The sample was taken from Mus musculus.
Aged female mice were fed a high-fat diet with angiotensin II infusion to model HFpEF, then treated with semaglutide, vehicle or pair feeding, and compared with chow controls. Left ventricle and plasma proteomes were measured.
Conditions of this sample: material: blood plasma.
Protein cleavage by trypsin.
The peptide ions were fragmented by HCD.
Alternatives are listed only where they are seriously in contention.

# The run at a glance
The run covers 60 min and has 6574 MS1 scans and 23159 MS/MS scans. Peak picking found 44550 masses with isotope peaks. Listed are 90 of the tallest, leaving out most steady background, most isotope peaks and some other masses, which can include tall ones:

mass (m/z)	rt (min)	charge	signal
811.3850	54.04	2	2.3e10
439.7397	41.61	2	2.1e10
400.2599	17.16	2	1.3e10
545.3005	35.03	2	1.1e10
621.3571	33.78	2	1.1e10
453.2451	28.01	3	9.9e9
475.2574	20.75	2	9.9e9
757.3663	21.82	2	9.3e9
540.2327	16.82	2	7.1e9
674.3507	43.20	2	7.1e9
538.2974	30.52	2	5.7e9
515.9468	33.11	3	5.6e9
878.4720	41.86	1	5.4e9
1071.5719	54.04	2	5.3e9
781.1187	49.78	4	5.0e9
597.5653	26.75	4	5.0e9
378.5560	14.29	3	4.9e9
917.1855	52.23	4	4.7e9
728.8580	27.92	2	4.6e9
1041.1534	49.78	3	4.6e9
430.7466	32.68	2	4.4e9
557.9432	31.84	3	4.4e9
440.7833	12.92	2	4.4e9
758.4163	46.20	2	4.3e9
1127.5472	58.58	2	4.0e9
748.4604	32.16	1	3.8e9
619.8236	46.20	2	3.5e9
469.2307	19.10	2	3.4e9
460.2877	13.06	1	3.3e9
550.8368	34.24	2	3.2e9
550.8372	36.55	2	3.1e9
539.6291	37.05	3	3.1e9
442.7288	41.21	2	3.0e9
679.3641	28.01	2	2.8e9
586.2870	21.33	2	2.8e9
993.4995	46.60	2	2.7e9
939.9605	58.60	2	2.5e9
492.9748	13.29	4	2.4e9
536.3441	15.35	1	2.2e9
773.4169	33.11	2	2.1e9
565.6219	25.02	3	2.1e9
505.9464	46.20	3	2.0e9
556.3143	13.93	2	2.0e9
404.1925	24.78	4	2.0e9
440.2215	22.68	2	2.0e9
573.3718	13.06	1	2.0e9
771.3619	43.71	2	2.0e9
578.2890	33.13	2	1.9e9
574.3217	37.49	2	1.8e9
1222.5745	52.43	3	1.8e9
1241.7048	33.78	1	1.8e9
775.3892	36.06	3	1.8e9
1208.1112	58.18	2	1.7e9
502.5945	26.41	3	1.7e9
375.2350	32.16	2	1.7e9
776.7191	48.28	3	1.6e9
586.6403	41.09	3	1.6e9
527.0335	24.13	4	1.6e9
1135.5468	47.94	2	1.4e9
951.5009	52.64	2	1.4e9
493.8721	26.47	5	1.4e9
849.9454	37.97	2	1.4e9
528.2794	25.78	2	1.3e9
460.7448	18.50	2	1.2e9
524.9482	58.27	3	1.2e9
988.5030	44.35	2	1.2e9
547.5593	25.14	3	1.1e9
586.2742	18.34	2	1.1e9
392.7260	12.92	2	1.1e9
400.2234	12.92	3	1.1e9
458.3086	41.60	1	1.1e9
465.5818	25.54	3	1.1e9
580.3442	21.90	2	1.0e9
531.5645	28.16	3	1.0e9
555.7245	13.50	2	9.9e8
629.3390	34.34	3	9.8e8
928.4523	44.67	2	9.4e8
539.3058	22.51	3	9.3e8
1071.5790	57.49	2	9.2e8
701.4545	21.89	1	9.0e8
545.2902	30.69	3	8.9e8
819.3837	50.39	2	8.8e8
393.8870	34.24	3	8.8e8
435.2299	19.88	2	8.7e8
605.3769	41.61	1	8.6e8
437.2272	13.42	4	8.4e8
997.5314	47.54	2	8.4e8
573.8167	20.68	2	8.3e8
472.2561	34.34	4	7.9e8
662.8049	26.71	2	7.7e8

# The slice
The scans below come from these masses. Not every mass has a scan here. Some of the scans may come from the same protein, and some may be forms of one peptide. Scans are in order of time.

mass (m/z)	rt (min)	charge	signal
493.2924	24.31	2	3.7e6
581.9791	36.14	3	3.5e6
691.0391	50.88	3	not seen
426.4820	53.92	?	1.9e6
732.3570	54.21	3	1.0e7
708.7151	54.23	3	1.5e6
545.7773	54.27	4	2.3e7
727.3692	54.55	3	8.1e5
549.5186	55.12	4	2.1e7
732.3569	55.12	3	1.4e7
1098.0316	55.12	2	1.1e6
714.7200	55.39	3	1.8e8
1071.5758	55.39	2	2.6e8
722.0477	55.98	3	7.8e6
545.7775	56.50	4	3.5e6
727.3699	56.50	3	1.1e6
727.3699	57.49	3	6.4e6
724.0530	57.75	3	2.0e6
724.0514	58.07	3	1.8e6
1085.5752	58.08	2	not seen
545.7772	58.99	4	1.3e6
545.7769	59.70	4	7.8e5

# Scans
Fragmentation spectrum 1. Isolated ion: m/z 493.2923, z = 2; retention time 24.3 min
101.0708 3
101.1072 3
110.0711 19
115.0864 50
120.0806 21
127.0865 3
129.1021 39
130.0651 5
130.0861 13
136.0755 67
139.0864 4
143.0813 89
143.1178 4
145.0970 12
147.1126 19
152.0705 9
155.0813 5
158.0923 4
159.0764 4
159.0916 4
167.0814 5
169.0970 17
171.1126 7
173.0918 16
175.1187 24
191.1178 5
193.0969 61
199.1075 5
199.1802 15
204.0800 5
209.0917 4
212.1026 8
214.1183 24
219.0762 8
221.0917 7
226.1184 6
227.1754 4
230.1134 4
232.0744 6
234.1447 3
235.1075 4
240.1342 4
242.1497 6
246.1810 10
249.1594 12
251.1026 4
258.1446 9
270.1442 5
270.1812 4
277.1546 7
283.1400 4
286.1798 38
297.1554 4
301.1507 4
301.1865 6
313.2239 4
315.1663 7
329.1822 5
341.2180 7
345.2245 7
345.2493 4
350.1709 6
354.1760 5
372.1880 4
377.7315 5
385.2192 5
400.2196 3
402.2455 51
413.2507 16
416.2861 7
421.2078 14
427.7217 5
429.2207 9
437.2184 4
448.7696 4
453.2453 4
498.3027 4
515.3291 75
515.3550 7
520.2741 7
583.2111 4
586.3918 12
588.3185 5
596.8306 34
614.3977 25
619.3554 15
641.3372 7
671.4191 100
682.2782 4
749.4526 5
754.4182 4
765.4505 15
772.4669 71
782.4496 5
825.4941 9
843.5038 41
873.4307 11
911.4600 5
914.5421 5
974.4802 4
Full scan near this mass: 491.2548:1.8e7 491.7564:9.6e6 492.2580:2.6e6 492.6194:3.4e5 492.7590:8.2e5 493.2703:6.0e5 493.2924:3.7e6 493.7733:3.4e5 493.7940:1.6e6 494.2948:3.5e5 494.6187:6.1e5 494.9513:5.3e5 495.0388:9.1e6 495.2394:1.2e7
Peak assignments: 115.09: a2+ | 143.08: b2+ | 143.12: internal-IG-CO | 145.10: internal-AT-CO | 155.08: internal-AT-H2O | 158.09: y1-NH3+ | 159.08: internal-TG | 171.11: internal-IG | 173.09: internal-AT | 175.12: y1+ | 212.10: internal-ATG-H2O | 214.12: b3+ | 230.11: internal-ATG | 240.13: internal-TGV-H2O | 258.14: internal-TGV | 270.18: internal-GVI | 297.16: b4-H2O+ | 301.15: internal-AATG | 315.17: b4+ | 329.18: internal-ATGV | 341.22: internal-IGGI | 345.22: y3+ | 354.18: b5-H2O+ | 372.19: b5+ | 377.73: y8-H2O++ | 385.22: y4-NH3+ | 402.25: y4+ | 413.25: y9-H2O++ | 448.77: y10-H2O++ | 453.25: b6-H2O+ | 498.30: y5-NH3+ | 515.33: y5+ | 614.40: y6+ | 671.42: y7+ | 772.47: y8+ | 825.49: y9-H2O+ | 843.50: y9+ | 914.54: y10+
ID: AAATGVIGGIR (99%)

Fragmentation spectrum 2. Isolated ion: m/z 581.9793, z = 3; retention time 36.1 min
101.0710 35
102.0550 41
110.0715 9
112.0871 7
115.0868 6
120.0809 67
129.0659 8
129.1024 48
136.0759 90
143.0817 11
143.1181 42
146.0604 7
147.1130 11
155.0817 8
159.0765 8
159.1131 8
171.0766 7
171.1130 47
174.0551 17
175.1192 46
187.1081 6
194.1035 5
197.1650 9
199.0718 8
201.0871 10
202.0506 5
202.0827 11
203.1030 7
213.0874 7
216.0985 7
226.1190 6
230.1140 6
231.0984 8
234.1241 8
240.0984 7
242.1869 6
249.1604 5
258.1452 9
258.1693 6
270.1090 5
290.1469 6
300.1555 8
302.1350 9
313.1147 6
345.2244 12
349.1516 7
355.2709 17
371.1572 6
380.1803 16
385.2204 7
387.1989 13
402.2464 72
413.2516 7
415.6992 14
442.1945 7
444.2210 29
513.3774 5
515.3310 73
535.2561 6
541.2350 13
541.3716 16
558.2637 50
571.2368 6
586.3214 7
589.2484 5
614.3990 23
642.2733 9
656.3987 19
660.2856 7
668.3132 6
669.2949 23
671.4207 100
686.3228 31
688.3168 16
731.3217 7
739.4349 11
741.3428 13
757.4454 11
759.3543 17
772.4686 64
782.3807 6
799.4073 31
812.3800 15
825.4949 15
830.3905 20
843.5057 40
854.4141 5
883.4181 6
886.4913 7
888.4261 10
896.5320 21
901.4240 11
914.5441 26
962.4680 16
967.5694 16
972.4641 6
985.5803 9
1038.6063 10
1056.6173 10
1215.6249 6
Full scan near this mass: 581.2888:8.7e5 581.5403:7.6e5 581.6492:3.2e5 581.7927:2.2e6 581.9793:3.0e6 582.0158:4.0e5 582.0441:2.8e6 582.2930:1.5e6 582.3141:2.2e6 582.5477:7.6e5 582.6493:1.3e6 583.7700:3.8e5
Compared with scan 1, the neutral mass is about 758.35 Da heavier. Shared peaks include that scan's y3+, y4+, y5+, y6+, y7+, y8+, y9+ and y10+. Moved by the same mass: that scan's b2+ to 901.42 (b10+ here), b3+ to 972.46 (b11+ here).
Peak assignments: 102.06: imm(E) | 112.09: imm(R-NH3) | 115.09: internal-AA-CO | 143.08: internal-AA | 143.12: a2+ | 159.08: internal-TG | 171.11: b2+ | 175.12: y1+ | 201.09: internal-AE | 203.10: internal-ET-CO | 213.09: internal-ET-H2O | 230.11: internal-ATG | 231.10: internal-ET | 258.15: internal-TGV | 258.17: y5++ | 300.16: b3+ | 302.14: internal-AET | 345.22: y3+ | 385.22: y4-NH3+ | 402.25: y4+ | 413.25: y9-H2O++ | 515.33: y5+ | 614.40: y6+ | 671.42: y7+ | 688.32: b7+ | 741.34: b8-H2O+ | 759.35: b8+ | 772.47: y8+ | 812.38: b9-H2O+ | 825.49: y9-H2O+ | 830.39: b9+ | 843.51: y9+ | 883.42: b10-H2O+ | 896.53: y10-H2O+ | 901.42: b10+ | 914.54: y10+ | 967.57: y11-H2O+ | 972.46: b11+ | 985.58: y11+ | 1038.61: y12-H2O+ | 1056.62: y12+
ID: VAETGTEAAAATGVIGGIR (99%)

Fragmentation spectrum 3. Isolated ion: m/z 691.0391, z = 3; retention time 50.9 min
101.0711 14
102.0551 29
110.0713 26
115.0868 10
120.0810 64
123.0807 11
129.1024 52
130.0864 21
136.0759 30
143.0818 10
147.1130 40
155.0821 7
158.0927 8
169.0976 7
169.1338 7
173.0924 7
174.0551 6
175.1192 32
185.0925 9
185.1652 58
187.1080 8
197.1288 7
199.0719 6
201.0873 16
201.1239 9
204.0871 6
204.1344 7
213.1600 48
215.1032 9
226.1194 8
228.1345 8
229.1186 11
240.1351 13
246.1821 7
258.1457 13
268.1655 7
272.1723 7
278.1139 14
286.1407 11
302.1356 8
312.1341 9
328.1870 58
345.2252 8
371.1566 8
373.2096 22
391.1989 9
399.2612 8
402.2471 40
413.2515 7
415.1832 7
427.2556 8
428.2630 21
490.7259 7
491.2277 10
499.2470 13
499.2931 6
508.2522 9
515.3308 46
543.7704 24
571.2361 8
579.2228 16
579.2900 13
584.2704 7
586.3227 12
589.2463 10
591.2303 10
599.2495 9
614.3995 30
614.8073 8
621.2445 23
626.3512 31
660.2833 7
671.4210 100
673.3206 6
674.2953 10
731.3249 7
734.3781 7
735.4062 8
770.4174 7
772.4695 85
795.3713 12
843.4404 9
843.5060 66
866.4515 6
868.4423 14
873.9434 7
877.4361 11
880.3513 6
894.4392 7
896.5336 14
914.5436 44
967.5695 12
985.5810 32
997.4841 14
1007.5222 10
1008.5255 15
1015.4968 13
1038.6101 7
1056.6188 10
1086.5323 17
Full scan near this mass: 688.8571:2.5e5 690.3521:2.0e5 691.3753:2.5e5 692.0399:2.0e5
Compared with scan 2, this peptide measures about 327.18 Da heavier. The peaks in common include scan 2's y5+, y6+, y7+, y8+, y9+, y10+, y11+ and y12+. Shifted by that mass: scan 2's b7+ to 1015.50 (b10+ here), b8+ to 1086.53 (b11+ here).
Peak assignments: 102.06: imm(E) | 115.09: internal-AA-CO | 143.08: internal-AA | 155.08: internal-AT-H2O | 158.09: y1-NH3+ | 173.09: internal-AT | 175.12: y1+ | 185.17: a2+ | 187.11: internal-DV-CO | 201.09: internal-AE | 201.12: internal-LD-CO | 213.16: b2+ | 215.10: internal-DV | 228.13: internal-IGG | 229.12: internal-LD | 240.14: internal-TGV-H2O | 258.15: internal-TGV | 286.14: internal-DVA | 302.14: internal-AET | 328.19: b3+ | 345.23: y3+ | 399.26: a4+ | 402.25: y4+ | 413.25: y9-H2O++ | 415.18: internal-DVAE | 427.26: b4+ | 515.33: y5+ | 614.40: y6+ | 671.42: y7+ | 772.47: y8+ | 843.51: y9+ | 868.44: b9-H2O+ | 896.53: y10-H2O+ | 914.54: y10+ | 967.57: y11-H2O+ | 985.58: y11+ | 997.48: b10-H2O+ | 1015.50: b10+ | 1038.61: y12-H2O+ | 1056.62: y12+ | 1086.53: b11+
ID: VLDVAETGTEAAAATGVIGGIR (99%)

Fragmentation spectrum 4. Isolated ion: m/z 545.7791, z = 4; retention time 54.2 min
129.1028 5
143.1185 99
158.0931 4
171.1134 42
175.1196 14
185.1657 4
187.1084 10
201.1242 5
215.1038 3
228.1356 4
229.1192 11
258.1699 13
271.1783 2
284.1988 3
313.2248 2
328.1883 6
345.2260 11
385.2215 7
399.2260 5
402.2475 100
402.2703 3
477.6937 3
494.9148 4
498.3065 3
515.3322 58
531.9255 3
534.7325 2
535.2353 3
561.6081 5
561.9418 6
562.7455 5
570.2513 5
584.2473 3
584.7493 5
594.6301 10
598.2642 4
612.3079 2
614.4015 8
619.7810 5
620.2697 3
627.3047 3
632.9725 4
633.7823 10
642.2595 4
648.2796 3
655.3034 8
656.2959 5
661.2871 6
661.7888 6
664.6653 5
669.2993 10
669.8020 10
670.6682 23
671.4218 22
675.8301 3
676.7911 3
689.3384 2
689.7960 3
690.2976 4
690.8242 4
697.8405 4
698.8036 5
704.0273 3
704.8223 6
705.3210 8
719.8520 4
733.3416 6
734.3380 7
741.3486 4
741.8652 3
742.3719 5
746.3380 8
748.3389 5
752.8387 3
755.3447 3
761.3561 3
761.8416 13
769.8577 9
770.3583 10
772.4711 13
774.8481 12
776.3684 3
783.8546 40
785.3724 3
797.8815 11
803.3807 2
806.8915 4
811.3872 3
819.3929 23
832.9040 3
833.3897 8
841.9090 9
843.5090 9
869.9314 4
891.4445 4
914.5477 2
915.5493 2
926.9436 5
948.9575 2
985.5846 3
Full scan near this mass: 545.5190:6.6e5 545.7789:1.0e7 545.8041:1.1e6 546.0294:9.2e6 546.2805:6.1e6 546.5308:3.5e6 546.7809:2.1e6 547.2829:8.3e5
Against scan 3, the neutral mass is about 108.99 Da heavier. Shared peaks include scan 3's y4+, y5+, y6+, y7+, y8+, y9+, y10+ and y11+.
Peak assignments: 143.12: a2+ | 158.09: y1-NH3+ | 171.11: b2+ | 175.12: y1+ | 187.11: internal-DV-CO | 201.12: internal-LD-CO | 215.10: internal-DV | 228.14: internal-IGG | 229.12: internal-LD | 258.17: y5++ | 271.18: y2-NH3+ | 284.20: b3+ | 328.19: internal-VLD | 345.23: y3+ | 385.22: y4-NH3+ | 399.23: b4+ | 402.25: y4+ | 498.31: y5-NH3+ | 515.33: y5+ | 612.31: y13++ | 614.40: y6+ | 671.42: y7+ | 741.87: y16++ | 772.47: y8+ | 797.88: y17-NH3++ | 832.90: y18-H2O++ | 841.91: y18++ | 843.51: y9+ | 891.44: y19++ | 914.55: y10+ | 915.55: y10+ 13C | 948.96: y20++ | 985.58: y11+
ID: AVLDVAETGTEAAAATGVIGGIR with a potassium ion in place of a proton (+37.956 Da) (unlocalised) (90%)

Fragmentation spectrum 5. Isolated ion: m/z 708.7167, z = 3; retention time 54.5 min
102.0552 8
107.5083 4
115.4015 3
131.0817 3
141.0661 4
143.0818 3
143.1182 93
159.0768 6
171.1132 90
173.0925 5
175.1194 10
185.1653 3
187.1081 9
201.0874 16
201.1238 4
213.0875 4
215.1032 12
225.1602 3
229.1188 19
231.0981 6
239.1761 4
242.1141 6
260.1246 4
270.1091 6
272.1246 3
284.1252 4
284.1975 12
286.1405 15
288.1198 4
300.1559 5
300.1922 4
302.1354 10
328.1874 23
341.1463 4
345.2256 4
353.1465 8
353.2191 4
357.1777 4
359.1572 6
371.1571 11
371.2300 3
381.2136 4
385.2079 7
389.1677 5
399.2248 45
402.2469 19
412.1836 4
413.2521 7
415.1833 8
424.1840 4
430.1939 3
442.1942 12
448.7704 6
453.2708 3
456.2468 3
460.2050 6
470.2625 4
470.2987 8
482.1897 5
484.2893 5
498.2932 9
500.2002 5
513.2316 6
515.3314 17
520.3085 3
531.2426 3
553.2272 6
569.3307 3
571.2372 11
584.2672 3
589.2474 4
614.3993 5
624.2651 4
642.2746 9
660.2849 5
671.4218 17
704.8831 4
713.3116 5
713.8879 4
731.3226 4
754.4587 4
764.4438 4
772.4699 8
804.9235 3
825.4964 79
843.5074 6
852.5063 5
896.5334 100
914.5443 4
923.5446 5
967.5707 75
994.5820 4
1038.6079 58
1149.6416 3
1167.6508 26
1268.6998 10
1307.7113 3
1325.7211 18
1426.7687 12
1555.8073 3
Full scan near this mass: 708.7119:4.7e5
Peak assignments: no assignments
ID: unassigned

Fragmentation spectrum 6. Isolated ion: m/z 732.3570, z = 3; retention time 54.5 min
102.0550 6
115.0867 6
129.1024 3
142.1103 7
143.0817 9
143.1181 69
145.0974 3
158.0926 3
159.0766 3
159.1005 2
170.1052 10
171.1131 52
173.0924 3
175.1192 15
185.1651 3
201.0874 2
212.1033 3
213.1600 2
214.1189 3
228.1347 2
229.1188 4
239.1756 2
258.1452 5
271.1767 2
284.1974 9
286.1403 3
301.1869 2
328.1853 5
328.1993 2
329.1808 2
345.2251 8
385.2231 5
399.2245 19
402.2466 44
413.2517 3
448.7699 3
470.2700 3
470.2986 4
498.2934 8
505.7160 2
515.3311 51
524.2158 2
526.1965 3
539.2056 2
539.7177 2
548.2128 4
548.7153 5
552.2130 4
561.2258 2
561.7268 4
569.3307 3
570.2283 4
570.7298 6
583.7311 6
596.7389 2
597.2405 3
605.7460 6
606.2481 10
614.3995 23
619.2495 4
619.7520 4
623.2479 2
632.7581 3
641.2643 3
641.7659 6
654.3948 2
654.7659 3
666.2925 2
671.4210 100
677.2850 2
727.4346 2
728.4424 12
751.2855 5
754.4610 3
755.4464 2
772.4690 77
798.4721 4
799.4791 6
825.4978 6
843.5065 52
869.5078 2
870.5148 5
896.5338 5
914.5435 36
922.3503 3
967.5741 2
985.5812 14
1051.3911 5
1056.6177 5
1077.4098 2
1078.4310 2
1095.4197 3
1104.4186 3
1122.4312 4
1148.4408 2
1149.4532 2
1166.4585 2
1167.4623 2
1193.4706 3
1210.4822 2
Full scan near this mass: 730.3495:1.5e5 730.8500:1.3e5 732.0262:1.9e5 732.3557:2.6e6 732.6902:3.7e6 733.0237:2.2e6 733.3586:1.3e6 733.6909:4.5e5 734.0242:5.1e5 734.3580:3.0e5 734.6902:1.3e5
Relative to scan 4, this peptide measures about 14.96 Da heavier. Shared peaks include that scan's y4+, y5+, y6+, y7+, y8+, y9+, y10+ and y11+.
Peak assignments: 102.06: imm(E) | 115.09: internal-AA-CO | 143.08: internal-AA | 143.12: a2+ | 145.10: internal-AT-CO | 158.09: y1-NH3+ | 159.08: internal-TG | 171.11: b2+ | 173.09: internal-AT | 175.12: y1+ | 185.17: internal-VL-CO | 201.09: internal-EA | 213.16: internal-VL | 214.12: internal-AAA | 228.13: internal-IGG | 229.12: internal-LD | 258.15: internal-TGV | 271.18: y2-NH3+ | 284.20: b3+ | 286.14: internal-DVA | 328.19: internal-VLD | 328.20: y3-NH3+ | 329.18: internal-ATGV | 345.23: y3+ | 385.22: y4-NH3+ | 399.22: b4+ | 402.25: y4+ | 413.25: y9-H2O++ | 448.77: y10-H2O++ | 470.30: a5+ | 498.29: b5+ | 515.33: y5+ | 569.33: b6+ | 614.40: y6+ | 654.39: y7-NH3+ | 671.42: y7+ | 751.29: b7+ | 754.46: y8-H2O+ | 755.45: y8-NH3+ | 772.47: y8+ | 825.50: y9-H2O+ | 843.51: y9+ | 896.53: y10-H2O+ | 914.54: y10+ | 967.57: y11-H2O+ | 985.58: y11+ | 1056.62: y12+ | 1210.48: b12+
ID: AVLDVAETGTEAAAATGVIGGIR, carrying an iron(III) ion in place of three protons (+52.911 Da) at an undetermined site (90%)

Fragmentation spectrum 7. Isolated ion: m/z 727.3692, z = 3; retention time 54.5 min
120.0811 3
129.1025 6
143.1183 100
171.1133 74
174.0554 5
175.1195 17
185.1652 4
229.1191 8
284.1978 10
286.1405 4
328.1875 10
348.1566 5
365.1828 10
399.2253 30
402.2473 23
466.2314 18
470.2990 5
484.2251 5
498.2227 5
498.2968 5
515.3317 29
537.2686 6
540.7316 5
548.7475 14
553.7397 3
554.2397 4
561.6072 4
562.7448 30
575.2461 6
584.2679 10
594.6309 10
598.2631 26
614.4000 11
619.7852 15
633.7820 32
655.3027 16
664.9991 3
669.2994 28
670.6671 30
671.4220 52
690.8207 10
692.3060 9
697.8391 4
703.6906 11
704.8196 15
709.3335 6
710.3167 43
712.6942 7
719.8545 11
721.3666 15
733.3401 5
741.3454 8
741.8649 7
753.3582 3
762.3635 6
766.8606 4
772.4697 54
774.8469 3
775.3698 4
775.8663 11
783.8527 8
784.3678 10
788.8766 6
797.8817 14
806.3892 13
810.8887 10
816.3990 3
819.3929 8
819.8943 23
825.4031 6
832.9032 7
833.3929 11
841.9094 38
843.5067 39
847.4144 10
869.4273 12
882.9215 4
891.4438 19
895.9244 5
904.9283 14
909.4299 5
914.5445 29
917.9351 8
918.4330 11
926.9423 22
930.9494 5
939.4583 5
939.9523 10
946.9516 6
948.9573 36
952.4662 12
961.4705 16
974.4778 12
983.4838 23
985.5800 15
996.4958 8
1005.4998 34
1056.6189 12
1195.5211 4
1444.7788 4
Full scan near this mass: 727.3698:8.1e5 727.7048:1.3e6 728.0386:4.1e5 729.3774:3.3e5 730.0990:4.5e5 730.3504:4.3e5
Same neutral mass as scan 4, at another charge and at about the same time. A modification may sit on another residue here, which would move the fragments between the two sites. The peaks in common include scan 4's y7+, y8+, y9+, y10+, y11+, y18++, y19++ and y20++.
Peak assignments: 143.12: a2+ | 171.11: b2+ | 175.12: y1+ | 229.12: internal-LD | 284.20: b3+ | 286.14: internal-DVA | 328.19: internal-VLD | 399.23: b4+ | 402.25: y4+ | 470.30: a5+ | 498.30: b5+ | 515.33: y5+ | 614.40: y6+ | 670.67: y21+++ | 671.42: y7+ | 703.69: y22+++ | 721.37: parent-H2O+++ | 772.47: y8+ | 797.88: y17-NH3++ | 806.39: y17++ | 832.90: y18-H2O++ | 833.39: y18-NH3++ | 841.91: y18++ | 843.51: y9+ | 891.44: y19++ | 914.54: y10+ | 939.95: y20-H2O++ | 948.96: y20++ | 985.58: y11+ | 996.50: y21-H2O++ | 1005.50: y21++ | 1056.62: y12+ | 1195.52: b12+ | 1444.78: y16+
ID: AVLDVAETGTEAAAATGVIGGIR + a potassium ion in place of a proton (+37.956 Da) (site open) (90%)

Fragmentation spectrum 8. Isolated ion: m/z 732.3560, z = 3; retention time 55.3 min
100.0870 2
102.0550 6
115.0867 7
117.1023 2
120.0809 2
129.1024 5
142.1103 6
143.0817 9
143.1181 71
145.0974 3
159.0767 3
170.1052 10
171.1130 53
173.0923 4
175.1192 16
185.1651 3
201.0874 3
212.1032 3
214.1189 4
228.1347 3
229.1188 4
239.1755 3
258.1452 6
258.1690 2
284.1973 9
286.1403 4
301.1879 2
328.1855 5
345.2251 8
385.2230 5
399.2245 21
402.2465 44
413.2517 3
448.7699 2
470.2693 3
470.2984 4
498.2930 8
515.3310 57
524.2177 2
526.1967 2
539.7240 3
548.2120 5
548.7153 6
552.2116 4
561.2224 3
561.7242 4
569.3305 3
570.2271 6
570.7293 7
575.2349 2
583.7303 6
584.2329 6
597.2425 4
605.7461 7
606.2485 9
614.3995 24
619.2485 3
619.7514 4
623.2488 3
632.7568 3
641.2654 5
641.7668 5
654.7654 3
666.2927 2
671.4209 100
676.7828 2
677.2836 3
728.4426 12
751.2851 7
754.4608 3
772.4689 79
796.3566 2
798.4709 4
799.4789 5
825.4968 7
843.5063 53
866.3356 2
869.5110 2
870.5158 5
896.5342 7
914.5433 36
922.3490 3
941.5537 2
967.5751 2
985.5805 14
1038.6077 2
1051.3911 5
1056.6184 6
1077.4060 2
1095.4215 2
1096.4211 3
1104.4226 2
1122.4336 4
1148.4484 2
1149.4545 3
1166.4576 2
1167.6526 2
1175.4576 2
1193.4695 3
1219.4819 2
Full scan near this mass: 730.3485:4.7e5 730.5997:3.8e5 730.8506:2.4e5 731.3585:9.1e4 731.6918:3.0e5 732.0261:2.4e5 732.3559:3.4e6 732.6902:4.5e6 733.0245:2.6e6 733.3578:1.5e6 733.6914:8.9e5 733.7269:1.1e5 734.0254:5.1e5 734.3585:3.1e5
Same precursor as scan 6. The peaks in common include that scan's y5+, y6+, y7+, y8+, y9+, y10+, y11+ and y12+.
Peak assignments: 102.06: imm(E) | 115.09: internal-AA-CO | 143.08: internal-AA | 143.12: a2+ | 145.10: internal-AT-CO | 159.08: internal-TG | 171.11: b2+ | 173.09: internal-AT | 175.12: y1+ | 201.09: internal-EA | 214.12: internal-AAA | 228.13: internal-IGG | 229.12: internal-LD | 258.15: internal-TGV | 258.17: y5++ | 284.20: b3+ | 286.14: internal-DVA | 328.19: internal-VLD | 345.23: y3+ | 385.22: y4-NH3+ | 399.22: b4+ | 402.25: y4+ | 413.25: y9-H2O++ | 448.77: y10-H2O++ | 470.30: a5+ | 498.29: b5+ | 515.33: y5+ | 569.33: b6+ | 614.40: y6+ | 671.42: y7+ | 751.29: b7+ | 754.46: y8-H2O+ | 772.47: y8+ | 825.50: y9-H2O+ | 843.51: y9+ | 896.53: y10-H2O+ | 914.54: y10+ | 967.58: y11-H2O+ | 985.58: y11+ | 1038.61: y12-H2O+ | 1056.62: y12+ | 1167.65: y13-H2O+
ID: AVLDVAETGTEAAAATGVIGGIR plus an iron(III) ion in place of three protons (+52.911 Da), site not determined (90%)

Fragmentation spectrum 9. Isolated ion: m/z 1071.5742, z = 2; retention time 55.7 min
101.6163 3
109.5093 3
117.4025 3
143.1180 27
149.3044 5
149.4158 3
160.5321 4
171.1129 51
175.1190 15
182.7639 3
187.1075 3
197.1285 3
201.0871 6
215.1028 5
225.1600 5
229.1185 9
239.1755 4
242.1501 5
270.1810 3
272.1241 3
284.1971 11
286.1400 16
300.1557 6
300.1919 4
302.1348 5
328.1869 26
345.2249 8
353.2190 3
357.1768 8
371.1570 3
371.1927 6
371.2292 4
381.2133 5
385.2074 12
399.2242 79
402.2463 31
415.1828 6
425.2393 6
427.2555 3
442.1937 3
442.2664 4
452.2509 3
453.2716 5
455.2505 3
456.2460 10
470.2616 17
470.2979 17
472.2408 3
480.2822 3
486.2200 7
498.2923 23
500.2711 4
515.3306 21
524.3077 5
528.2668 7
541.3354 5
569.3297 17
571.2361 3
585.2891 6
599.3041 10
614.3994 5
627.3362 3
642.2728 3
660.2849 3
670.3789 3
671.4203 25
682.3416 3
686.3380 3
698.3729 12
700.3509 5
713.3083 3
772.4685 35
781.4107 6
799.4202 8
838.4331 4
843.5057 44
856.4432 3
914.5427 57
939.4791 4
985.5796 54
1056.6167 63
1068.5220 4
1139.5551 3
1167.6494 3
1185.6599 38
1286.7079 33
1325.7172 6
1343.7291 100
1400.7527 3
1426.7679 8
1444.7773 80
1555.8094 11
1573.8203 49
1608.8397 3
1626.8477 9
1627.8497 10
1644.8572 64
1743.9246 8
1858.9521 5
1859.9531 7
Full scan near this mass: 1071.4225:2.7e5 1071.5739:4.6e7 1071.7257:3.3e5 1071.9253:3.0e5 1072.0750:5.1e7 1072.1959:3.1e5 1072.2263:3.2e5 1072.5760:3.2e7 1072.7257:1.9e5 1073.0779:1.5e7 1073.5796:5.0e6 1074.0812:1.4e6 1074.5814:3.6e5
Compared with scan 7, the neutral mass is about 37.95 Da lighter. Recurring here: scan 7's y6+, y7+, y8+, y9+, y10+, y11+, y12+ and y16+.
Peak assignments: 143.12: a2+ | 171.11: b2+ | 175.12: y1+ | 187.11: internal-DV-CO | 201.09: internal-AE | 215.10: internal-DV | 229.12: internal-LD | 270.18: internal-GVI | 272.12: internal-EAA | 284.20: b3+ | 286.14: internal-DVA | 300.16: internal-VAE | 302.13: internal-AET | 328.19: internal-VLD | 345.22: y3+ | 371.23: a4+ | 381.21: b4-H2O+ | 399.22: b4+ | 402.25: y4+ | 415.18: internal-DVAE | 427.26: internal-VLDV | 470.30: a5+ | 480.28: b5-H2O+ | 498.29: b5+ | 515.33: y5+ | 541.34: a6+ | 569.33: b6+ | 614.40: y6+ | 670.38: a7+ | 671.42: y7+ | 698.37: b7+ | 772.47: y8+ | 781.41: b8-H2O+ | 799.42: b8+ | 838.43: b9-H2O+ | 843.51: y9+ | 856.44: b9+ | 914.54: y10+ | 939.48: b10-H2O+ | 985.58: y11+ | 1056.62: y12+ | 1068.52: b11-H2O+ | 1139.56: b12-H2O+ | 1167.65: y13-H2O+ | 1185.66: y13+ | 1286.71: y14+ | 1325.72: y15-H2O+ | 1343.73: y15+ | 1426.77: y16-H2O+ | 1444.78: y16+ | 1555.81: y17-H2O+ | 1573.82: y17+ | 1626.85: y18-H2O+ | 1627.85: y18-H2O+ 13C | 1644.86: y18+ | 1743.92: y19+ | 1858.95: y20+ | 1859.95: y20+ 13C
ID: AVLDVAETGTEAAAATGVIGGIR (99%)

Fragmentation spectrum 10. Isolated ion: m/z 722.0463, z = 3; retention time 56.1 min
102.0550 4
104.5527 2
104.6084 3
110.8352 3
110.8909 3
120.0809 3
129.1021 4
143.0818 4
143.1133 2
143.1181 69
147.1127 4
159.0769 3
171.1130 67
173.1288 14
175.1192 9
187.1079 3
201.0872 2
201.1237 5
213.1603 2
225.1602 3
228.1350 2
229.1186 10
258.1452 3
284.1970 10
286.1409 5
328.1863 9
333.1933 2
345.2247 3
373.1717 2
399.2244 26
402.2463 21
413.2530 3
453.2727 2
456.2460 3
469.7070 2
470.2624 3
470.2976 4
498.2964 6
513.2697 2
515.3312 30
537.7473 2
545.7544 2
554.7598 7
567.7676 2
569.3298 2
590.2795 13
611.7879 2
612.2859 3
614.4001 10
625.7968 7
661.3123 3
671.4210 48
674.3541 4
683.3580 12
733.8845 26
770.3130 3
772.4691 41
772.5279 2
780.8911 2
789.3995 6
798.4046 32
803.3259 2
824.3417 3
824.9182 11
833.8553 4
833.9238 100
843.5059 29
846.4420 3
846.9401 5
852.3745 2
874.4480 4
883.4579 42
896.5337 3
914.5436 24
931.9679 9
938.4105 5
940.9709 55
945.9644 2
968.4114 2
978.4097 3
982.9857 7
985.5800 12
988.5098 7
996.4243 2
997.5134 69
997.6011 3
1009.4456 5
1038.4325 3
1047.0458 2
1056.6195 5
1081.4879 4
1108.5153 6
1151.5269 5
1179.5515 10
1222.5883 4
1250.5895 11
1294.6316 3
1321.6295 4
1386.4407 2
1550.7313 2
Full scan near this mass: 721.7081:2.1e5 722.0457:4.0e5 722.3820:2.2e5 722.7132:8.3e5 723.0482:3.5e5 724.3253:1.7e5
Against scan 9, the neutral mass is about 21.98 Da heavier. Recurring here: that scan's y5+, y6+, y7+, y8+, y9+, y10+, y11+ and y12+.
Peak assignments: 102.06: imm(E) | 143.08: internal-AA | 143.12: a2+ | 159.08: internal-TG | 171.11: b2+ | 175.12: y1+ | 201.09: internal-AE | 201.12: internal-LD-CO | 213.16: internal-VL | 228.14: internal-IGG | 229.12: internal-LD | 258.15: internal-TGV | 284.20: b3+ | 286.14: internal-DVA | 328.19: internal-VLD | 345.22: y3+ | 399.22: b4+ | 402.25: y4+ | 413.25: y9-H2O++ | 470.30: a5+ | 498.30: b5+ | 515.33: y5+ | 569.33: b6+ | 614.40: y6+ | 671.42: y7+ | 674.35: y15-H2O++ | 683.36: y15++ | 733.88: y16++ | 772.47: y8+ | 789.40: y17-H2O++ | 798.40: y17++ | 824.92: y18-H2O++ | 833.92: y18++ | 843.51: y9+ | 874.45: y19-H2O++ | 883.46: y19++ | 896.53: y10-H2O+ | 914.54: y10+ | 931.97: y20-H2O++ | 940.97: y20++ | 985.58: y11+ | 988.51: y21-H2O++ | 997.51: y21++ | 1047.05: y22++ | 1056.62: y12+ | 1108.52: b11+ | 1179.55: b12+ | 1222.59: a13+ | 1250.59: b13+ | 1321.63: b14+ | 1550.73: b17+
ID: AVLDVAETGTEAAAATGVIGGIR with a sodium ion in place of a proton (+21.982 Da); the site is not settled (90%)

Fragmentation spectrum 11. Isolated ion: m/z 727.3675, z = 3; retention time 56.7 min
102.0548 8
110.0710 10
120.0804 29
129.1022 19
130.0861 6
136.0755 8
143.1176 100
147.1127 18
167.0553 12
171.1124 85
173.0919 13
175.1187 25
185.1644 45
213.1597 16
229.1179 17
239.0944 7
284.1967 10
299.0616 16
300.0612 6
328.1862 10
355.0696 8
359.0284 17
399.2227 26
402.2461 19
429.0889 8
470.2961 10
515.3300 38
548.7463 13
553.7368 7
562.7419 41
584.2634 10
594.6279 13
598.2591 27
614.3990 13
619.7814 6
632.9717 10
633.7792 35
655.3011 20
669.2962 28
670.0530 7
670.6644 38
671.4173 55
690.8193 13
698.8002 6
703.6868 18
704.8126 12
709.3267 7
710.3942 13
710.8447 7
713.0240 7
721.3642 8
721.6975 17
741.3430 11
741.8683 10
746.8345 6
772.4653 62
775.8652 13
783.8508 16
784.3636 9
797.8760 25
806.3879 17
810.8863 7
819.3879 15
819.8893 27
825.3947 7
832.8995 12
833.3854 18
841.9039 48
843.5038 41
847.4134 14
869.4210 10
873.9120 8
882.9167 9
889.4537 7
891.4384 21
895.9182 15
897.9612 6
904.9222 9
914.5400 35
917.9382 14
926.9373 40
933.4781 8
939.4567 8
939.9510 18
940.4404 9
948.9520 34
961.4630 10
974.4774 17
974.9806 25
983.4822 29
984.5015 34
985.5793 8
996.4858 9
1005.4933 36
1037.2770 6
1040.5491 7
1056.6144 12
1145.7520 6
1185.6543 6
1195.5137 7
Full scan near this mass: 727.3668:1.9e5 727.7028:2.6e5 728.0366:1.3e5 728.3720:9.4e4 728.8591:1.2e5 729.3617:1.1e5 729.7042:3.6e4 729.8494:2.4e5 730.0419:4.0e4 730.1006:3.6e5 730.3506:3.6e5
Against scan 9, this peptide measures about 37.95 Da heavier. Recurring here: that scan's y5+, y6+, y7+, y8+, y9+, y10+, y11+ and y12+.
Peak assignments: 102.05: imm(E) | 143.12: a2+ | 171.11: b2+ | 173.09: internal-AT | 175.12: y1+ | 185.16: internal-VL-CO | 213.16: internal-VL | 229.12: internal-LD | 284.20: b3+ | 328.19: internal-VLD | 399.22: b4+ | 402.25: y4+ | 515.33: y5+ | 614.40: y6+ | 632.97: y20+++ | 670.66: y21+++ | 671.42: y7+ | 703.69: y22+++ | 721.36: parent-H2O+++ | 721.70: parent-NH3+++ | 741.87: y16++ | 772.47: y8+ | 797.88: y17-NH3++ | 806.39: y17++ | 832.90: y18-H2O++ | 833.39: y18-NH3++ | 841.90: y18++ | 843.50: y9+ | 882.92: y19-NH3++ | 891.44: y19++ | 914.54: y10+ | 939.95: y20-H2O++ | 940.44: y20-NH3++ | 948.95: y20++ | 985.58: y11+ | 996.49: y21-H2O++ | 1005.49: y21++ | 1056.61: y12+ | 1195.51: b12+
ID: AVLDVAETGTEAAAATGVIGGIR and a calcium ion in place of two protons (+37.947 Da), position not fixed by the fragments (90%)

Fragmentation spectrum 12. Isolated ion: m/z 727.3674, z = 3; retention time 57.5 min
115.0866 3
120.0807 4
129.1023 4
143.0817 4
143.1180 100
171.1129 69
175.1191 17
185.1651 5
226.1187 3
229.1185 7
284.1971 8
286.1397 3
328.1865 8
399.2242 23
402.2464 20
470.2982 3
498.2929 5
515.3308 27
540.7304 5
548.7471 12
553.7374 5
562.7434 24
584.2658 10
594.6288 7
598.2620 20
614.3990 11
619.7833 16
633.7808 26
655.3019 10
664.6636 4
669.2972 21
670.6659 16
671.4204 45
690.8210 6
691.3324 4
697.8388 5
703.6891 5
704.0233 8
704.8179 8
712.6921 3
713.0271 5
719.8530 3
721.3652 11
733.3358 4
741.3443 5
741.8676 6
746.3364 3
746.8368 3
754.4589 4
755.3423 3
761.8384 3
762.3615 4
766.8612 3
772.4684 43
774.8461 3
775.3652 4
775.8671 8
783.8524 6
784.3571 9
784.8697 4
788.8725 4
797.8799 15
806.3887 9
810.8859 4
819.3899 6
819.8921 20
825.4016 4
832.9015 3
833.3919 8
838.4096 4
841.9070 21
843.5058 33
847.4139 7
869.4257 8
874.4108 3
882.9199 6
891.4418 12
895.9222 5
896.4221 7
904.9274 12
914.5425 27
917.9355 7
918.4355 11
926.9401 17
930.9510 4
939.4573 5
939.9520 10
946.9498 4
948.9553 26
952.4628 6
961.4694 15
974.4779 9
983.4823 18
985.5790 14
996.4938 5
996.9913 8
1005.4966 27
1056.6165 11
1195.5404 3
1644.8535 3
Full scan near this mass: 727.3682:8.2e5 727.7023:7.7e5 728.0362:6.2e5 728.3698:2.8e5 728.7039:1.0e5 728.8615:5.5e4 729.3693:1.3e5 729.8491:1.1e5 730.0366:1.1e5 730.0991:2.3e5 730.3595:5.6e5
Peak assignments: no assignments
ID: unidentified

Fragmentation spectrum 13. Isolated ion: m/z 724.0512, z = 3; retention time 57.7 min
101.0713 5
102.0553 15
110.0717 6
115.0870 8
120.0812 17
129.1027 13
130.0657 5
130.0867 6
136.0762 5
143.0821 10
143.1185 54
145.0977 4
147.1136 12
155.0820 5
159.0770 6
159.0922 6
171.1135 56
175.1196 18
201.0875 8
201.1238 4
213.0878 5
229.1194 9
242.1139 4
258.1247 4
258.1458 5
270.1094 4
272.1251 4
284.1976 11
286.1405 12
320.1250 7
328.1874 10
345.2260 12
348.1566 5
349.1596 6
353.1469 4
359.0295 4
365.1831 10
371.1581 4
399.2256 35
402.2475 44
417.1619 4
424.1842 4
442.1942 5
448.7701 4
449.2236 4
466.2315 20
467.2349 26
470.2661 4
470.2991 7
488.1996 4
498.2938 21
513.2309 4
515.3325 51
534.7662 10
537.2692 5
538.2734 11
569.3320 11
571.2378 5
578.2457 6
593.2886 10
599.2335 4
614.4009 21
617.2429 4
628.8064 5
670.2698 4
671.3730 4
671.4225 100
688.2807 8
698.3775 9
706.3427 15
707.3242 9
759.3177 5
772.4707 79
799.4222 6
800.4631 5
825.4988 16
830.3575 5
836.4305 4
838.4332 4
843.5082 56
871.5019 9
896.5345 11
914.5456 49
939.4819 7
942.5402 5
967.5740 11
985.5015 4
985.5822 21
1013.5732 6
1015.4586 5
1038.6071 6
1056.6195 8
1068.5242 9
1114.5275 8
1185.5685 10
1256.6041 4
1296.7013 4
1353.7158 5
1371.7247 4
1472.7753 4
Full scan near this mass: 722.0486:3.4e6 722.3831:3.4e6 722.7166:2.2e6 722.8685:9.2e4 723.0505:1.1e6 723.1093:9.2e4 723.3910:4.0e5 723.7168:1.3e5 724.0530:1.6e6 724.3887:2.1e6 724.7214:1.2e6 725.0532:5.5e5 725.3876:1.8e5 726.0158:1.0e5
Against scan 9, this peptide measures about 28.00 Da heavier. Shared peaks include scan 9's y5+, y6+, y7+, y8+, y9+, y10+, y11+ and y12+. Moved by the same mass: that scan's y15+ to 1371.72, y16+ to 1472.78.
Peak assignments: 102.06: imm(E) | 115.09: internal-AA-CO | 143.08: internal-AA | 143.12: a2+ | 159.08: internal-TG | 171.11: b2+ | 175.12: y1+ | 201.09: internal-AE | 201.12: internal-LD-CO | 229.12: internal-LD | 258.15: internal-TGV | 272.13: internal-EAA | 284.20: b3+ | 286.14: internal-DVA | 328.19: internal-VLD | 345.23: y3+ | 399.23: b4+ | 402.25: y4+ | 417.16: internal-ETGT[Formyl] | 448.77: y10-H2O++ | 470.30: a5+ | 498.29: b5+ | 515.33: y5+ | 569.33: b6+ | 614.40: y6+ | 671.42: y7+ | 698.38: b7+ | 772.47: y8+ | 799.42: b8+ | 825.50: y9-H2O+ | 838.43: b9-H2O+ | 843.51: y9+ | 896.53: y10-H2O+ | 914.55: y10+ | 967.57: y11-H2O+ | 985.58: y11+ | 1038.61: y12-H2O+ | 1056.62: y12+ | 1114.53: b11+ | 1185.57: b12+ | 1256.60: b13+ | 1296.70: y14-H2O+ | 1353.72: y15-H2O+ | 1371.72: y15+ | 1472.78: y16+
ID: AVLDVAETGT[Formyl]EAAAATGVIGGIR (80%)

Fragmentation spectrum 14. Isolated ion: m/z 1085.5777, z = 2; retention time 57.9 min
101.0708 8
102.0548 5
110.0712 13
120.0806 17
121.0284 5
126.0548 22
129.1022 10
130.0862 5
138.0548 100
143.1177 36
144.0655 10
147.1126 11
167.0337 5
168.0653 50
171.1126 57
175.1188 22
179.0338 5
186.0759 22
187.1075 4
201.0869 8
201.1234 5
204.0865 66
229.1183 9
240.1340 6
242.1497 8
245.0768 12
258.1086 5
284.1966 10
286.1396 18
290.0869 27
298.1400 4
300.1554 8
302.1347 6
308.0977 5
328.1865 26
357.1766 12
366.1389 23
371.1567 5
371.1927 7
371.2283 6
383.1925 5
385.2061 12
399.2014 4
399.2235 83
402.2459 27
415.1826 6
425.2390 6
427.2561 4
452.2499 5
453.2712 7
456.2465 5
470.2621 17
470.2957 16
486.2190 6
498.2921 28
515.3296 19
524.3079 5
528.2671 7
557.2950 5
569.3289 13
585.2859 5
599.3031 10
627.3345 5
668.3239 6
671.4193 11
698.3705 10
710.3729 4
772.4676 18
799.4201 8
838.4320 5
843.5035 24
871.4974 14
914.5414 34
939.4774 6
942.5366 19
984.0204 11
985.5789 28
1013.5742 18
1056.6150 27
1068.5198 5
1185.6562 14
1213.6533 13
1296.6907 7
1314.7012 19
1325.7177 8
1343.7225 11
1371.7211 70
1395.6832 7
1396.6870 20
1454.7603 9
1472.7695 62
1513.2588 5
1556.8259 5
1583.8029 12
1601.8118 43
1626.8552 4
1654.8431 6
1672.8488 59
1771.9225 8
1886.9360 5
Against scan 9, this peptide measures about 28.01 Da heavier. The peaks in common include scan 9's y5+, y7+, y8+, y9+, y10+, y11+, y12+ and y13+. Shifted by that mass: scan 9's y14+ to 1314.70, y15+ to 1371.72, y16+ to 1472.77, y17+ to 1601.81, y18+ to 1672.85.
Peak assignments: 102.05: imm(E) | 143.12: a2+ | 171.11: b2+ | 175.12: y1+ | 201.09: internal-AE | 201.12: internal-LD-CO | 229.12: internal-LD | 284.20: b3+ | 286.14: internal-DVA | 300.16: internal-VAE | 302.13: internal-AET | 328.19: internal-VLD | 371.23: a4+ | 399.22: b4+ | 402.25: y4+ | 415.18: internal-DVAE | 427.26: internal-VLDV | 470.30: a5+ | 498.29: b5+ | 515.33: y5+ | 569.33: b6+ | 671.42: y7+ | 698.37: b7+ | 772.47: y8+ | 799.42: b8+ | 838.43: b9-H2O+ | 843.50: y9+ | 914.54: y10+ | 985.58: y11+ | 1056.62: y12+ | 1185.66: y13+ | 1296.69: y14-H2O+ | 1314.70: y14+ | 1371.72: y15+ | 1454.76: y16-H2O+ | 1472.77: y16+ | 1583.80: y17-H2O+ | 1601.81: y17+ | 1654.84: y18-H2O+ | 1672.85: y18+ | 1771.92: y19+ | 1886.94: y20+
ID: AVLDVAETGT[Formyl]EAAAATGVIGGIR (75%)

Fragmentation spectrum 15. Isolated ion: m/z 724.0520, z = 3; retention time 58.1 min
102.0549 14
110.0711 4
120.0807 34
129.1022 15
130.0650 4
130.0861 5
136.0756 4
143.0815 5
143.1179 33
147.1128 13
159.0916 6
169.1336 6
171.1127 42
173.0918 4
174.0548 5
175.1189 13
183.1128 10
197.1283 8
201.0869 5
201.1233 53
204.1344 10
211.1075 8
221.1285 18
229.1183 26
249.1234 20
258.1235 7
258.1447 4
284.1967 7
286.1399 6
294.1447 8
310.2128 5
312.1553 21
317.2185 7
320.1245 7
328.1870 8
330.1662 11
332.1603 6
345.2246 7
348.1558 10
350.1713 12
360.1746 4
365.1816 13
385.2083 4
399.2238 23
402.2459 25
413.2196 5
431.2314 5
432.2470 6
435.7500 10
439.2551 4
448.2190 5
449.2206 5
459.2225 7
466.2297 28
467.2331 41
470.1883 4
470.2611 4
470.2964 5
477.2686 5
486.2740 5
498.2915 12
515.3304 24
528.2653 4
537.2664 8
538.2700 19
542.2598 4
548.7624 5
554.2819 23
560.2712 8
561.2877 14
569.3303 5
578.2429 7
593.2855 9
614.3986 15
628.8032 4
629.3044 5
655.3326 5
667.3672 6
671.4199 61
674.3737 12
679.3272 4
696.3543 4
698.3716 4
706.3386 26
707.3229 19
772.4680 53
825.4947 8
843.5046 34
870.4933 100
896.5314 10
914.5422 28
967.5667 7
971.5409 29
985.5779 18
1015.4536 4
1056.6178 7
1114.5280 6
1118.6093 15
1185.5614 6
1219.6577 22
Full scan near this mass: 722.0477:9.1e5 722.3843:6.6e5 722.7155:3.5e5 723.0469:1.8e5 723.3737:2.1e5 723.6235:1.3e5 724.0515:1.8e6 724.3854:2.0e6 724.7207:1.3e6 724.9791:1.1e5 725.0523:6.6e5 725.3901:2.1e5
Peak assignments: no assignments
ID: unidentified

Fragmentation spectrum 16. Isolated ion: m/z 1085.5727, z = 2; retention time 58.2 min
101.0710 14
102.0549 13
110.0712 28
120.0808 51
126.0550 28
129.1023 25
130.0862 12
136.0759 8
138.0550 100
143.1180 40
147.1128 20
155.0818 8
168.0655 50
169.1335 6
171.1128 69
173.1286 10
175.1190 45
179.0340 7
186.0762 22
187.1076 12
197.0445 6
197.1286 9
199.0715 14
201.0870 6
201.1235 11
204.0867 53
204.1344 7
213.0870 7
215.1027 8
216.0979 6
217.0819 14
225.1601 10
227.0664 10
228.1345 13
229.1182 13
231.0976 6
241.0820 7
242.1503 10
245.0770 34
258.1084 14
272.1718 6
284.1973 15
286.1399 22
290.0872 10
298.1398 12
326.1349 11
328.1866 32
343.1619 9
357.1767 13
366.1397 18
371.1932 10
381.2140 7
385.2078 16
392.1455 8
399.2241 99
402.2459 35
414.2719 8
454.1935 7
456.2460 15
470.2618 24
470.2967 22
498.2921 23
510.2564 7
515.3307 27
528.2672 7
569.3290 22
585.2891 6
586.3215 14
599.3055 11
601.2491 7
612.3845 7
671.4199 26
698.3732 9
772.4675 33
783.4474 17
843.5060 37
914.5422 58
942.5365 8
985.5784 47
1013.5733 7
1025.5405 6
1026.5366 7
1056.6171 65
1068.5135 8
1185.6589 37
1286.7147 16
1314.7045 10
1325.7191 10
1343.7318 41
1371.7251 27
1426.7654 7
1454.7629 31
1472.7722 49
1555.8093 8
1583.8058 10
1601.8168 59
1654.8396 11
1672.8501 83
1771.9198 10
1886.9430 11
Compared with scan 9, the neutral mass is about 28.00 Da heavier. Recurring here: that scan's y8+, y9+, y10+, y11+, y12+, y13+, y14+ and y15+. Shifted by that mass: scan 9's y16+ to 1472.77, y17+ to 1601.82, y18+ to 1672.85, y19+ to 1771.92, y20+ to 1886.94.
Peak assignments: 102.05: imm(E) | 143.12: a2+ | 171.11: b2+ | 175.12: y1+ | 187.11: internal-DV-CO | 201.09: internal-AE | 201.12: internal-LD-CO | 213.09: internal-TE-H2O | 215.10: internal-DV | 228.13: internal-IGG | 229.12: internal-LD | 231.10: internal-TE | 284.20: b3+ | 286.14: internal-DVA | 328.19: internal-VLD | 343.16: internal-EAAA | 381.21: b4-H2O+ | 399.22: b4+ | 402.25: y4+ | 470.30: a5+ | 498.29: b5+ | 515.33: y5+ | 569.33: b6+ | 671.42: y7+ | 698.37: b7+ | 772.47: y8+ | 843.51: y9+ | 914.54: y10+ | 985.58: y11+ | 1056.62: y12+ | 1185.66: y13+ | 1286.71: y14+ | 1325.72: y15-H2O+ | 1343.73: y15+ | 1454.76: y16-H2O+ | 1472.77: y16+ | 1583.81: y17-H2O+ | 1601.82: y17+ | 1654.84: y18-H2O+ | 1672.85: y18+ | 1771.92: y19+ | 1886.94: y20+
ID: AVLDVAET[Formyl]GTEAAAATGVIGGIR (80%); alternatively AVLDVAETGT[Formyl]EAAAATGVIGGIR (5%)

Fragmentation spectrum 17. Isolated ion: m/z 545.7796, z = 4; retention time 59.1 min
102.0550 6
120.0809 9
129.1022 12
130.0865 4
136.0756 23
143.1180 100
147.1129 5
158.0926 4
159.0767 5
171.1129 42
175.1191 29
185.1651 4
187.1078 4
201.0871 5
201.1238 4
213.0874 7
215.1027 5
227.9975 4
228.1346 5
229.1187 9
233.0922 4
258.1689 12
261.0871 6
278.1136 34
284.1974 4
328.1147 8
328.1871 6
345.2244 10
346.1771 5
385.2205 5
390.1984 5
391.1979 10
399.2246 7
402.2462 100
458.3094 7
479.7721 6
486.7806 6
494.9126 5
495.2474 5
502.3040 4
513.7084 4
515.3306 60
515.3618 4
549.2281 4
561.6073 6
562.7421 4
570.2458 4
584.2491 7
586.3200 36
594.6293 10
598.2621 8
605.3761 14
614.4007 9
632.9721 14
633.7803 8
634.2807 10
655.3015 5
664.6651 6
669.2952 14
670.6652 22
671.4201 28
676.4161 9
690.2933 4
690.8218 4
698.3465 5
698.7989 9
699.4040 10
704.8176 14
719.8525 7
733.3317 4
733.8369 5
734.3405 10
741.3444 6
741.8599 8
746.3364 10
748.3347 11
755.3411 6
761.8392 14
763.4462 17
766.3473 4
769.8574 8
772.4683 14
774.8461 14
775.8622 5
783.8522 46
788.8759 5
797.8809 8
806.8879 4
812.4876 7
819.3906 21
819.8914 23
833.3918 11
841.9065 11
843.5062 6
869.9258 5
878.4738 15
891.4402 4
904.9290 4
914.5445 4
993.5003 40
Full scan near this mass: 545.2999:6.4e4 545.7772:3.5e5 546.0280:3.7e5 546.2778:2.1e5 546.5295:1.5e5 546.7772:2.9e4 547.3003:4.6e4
The same precursor as scan 4, but 5 min later. Recurring here: that scan's y5++, y6+, y7+, y8+, y9+, y10+, y18++ and y19++.
Peak assignments: 102.06: imm(E) | 143.12: a2+ | 158.09: y1-NH3+ | 171.11: b2+ | 175.12: y1+ | 228.13: internal-IGG | 258.17: y5++ | 284.20: b3+ | 328.19: internal-VLD | 345.22: y3+ | 385.22: y4-NH3+ | 399.22: b4+ | 402.25: y4+ | 515.33: y5+ | 614.40: y6+ | 671.42: y7+ | 772.47: y8+ | 797.88: y17-NH3++ | 833.39: y18-NH3++ | 841.91: y18++ | 843.51: y9+ | 891.44: y19++ | 914.54: y10+
ID: AVLDVAETGTEAAAATGVIGGIR and a potassium ion in place of a proton (+37.956 Da), position not fixed by the fragments (90%)

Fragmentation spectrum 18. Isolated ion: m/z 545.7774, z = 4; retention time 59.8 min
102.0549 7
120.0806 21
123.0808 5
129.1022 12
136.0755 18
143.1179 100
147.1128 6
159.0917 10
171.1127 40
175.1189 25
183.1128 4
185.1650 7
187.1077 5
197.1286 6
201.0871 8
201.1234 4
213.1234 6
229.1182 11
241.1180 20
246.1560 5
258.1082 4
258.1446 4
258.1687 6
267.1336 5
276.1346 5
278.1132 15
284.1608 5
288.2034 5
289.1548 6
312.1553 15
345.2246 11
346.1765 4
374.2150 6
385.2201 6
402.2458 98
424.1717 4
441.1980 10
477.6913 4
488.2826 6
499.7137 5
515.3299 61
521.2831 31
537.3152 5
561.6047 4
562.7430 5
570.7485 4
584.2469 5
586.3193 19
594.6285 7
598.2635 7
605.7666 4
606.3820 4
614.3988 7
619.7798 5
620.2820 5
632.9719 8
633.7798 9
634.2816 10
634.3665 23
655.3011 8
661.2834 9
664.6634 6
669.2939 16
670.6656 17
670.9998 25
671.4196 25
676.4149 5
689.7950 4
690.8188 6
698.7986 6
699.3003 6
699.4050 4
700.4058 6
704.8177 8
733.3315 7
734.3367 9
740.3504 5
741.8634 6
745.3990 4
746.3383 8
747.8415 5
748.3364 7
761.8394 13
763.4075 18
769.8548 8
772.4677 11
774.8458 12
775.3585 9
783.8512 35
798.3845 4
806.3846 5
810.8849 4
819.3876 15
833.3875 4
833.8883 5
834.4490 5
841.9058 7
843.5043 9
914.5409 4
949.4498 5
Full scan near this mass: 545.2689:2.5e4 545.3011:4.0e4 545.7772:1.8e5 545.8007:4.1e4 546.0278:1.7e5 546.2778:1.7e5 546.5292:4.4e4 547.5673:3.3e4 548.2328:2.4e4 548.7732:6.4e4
The same neutral mass as scan 11, at another charge, but 3 min later. Shared peaks include that scan's y6+, y7+, y8+, y9+, y10+, y16++, y17++ and y18++.
Peak assignments: 102.05: imm(E) | 143.12: a2+ | 171.11: b2+ | 175.12: y1+ | 258.14: internal-TGV | 258.17: y5++ | 288.20: y2+ | 345.22: y3+ | 385.22: y4-NH3+ | 402.25: y4+ | 515.33: y5+ | 614.40: y6+ | 671.42: y7+ | 741.86: y16++ | 772.47: y8+ | 806.38: y17++ | 833.39: y18-NH3++ | 833.89: y18-NH3++ 13C | 841.91: y18++ | 843.50: y9+ | 914.54: y10+
ID: AVLDVAETGTEAAAATGVIGGIR with a calcium ion in place of two protons (+37.947 Da) (unlocalised) (90%)

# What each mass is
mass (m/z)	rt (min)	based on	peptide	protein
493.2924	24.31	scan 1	AAATGVIGGIR	Serpina3k
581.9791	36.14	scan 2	VAETGTEAAAATGVIGGIR	Serpina3k
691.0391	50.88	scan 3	VLDVAETGTEAAAATGVIGGIR	Serpina3k
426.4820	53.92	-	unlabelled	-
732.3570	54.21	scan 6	AVLDVAETGTEAAAATGVIGGIR plus an iron(III) ion in place of three protons (+52.911 Da), site not determined	Serpina3k
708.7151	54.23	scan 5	unlabelled	-
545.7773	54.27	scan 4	AVLDVAETGTEAAAATGVIGGIR plus a potassium ion in place of a proton (+37.956 Da), site not determined	Serpina3k
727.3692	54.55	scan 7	AVLDVAETGTEAAAATGVIGGIR and a potassium ion in place of a proton (+37.956 Da), position not fixed by the fragments	Serpina3k
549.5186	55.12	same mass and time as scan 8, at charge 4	AVLDVAETGTEAAAATGVIGGIR, carrying an iron(III) ion in place of three protons (+52.911 Da) at an undetermined site	Serpina3k
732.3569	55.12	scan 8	AVLDVAETGTEAAAATGVIGGIR plus an iron(III) ion in place of three protons (+52.911 Da), site not determined	Serpina3k
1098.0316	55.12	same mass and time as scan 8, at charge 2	AVLDVAETGTEAAAATGVIGGIR with an iron(III) ion in place of three protons (+52.911 Da); the site is not settled	Serpina3k
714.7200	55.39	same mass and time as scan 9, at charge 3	AVLDVAETGTEAAAATGVIGGIR	Serpina3k
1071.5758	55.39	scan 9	AVLDVAETGTEAAAATGVIGGIR	Serpina3k
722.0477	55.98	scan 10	AVLDVAETGTEAAAATGVIGGIR + a sodium ion in place of a proton (+21.982 Da) (site open)	Serpina3k
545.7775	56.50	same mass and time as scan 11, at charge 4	AVLDVAETGTEAAAATGVIGGIR plus a calcium ion in place of two protons (+37.947 Da), site not determined	Serpina3k
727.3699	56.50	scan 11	AVLDVAETGTEAAAATGVIGGIR and a calcium ion in place of two protons (+37.947 Da), position not fixed by the fragments	Serpina3k
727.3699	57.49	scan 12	unlabelled	-
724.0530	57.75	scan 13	AVLDVAETGT[Formyl]EAAAATGVIGGIR (uncertain)	Serpina3k, if the peptide is right
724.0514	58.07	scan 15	unlabelled	-
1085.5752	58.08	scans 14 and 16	AVLDVAET[Formyl]GTEAAAATGVIGGIR (site uncertain)	Serpina3k
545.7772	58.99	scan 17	AVLDVAETGTEAAAATGVIGGIR with a potassium ion in place of a proton (+37.956 Da); the site is not settled	Serpina3k
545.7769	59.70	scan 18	AVLDVAETGTEAAAATGVIGGIR + a calcium ion in place of two protons (+37.947 Da) (site open)	Serpina3k

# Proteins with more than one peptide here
- Scans 1, 2, 3, 4, 6, 7, 8, 9, 10, 11, 16, 17 and 18: 4 peptides of Serine (or cysteine) peptidase inhibitor, clade A, member 3K (Serpina3k, A0A0R4J0I1). These scans cover residues 361-383 of its 418 residues. Scans 13 and 14 may belong here too.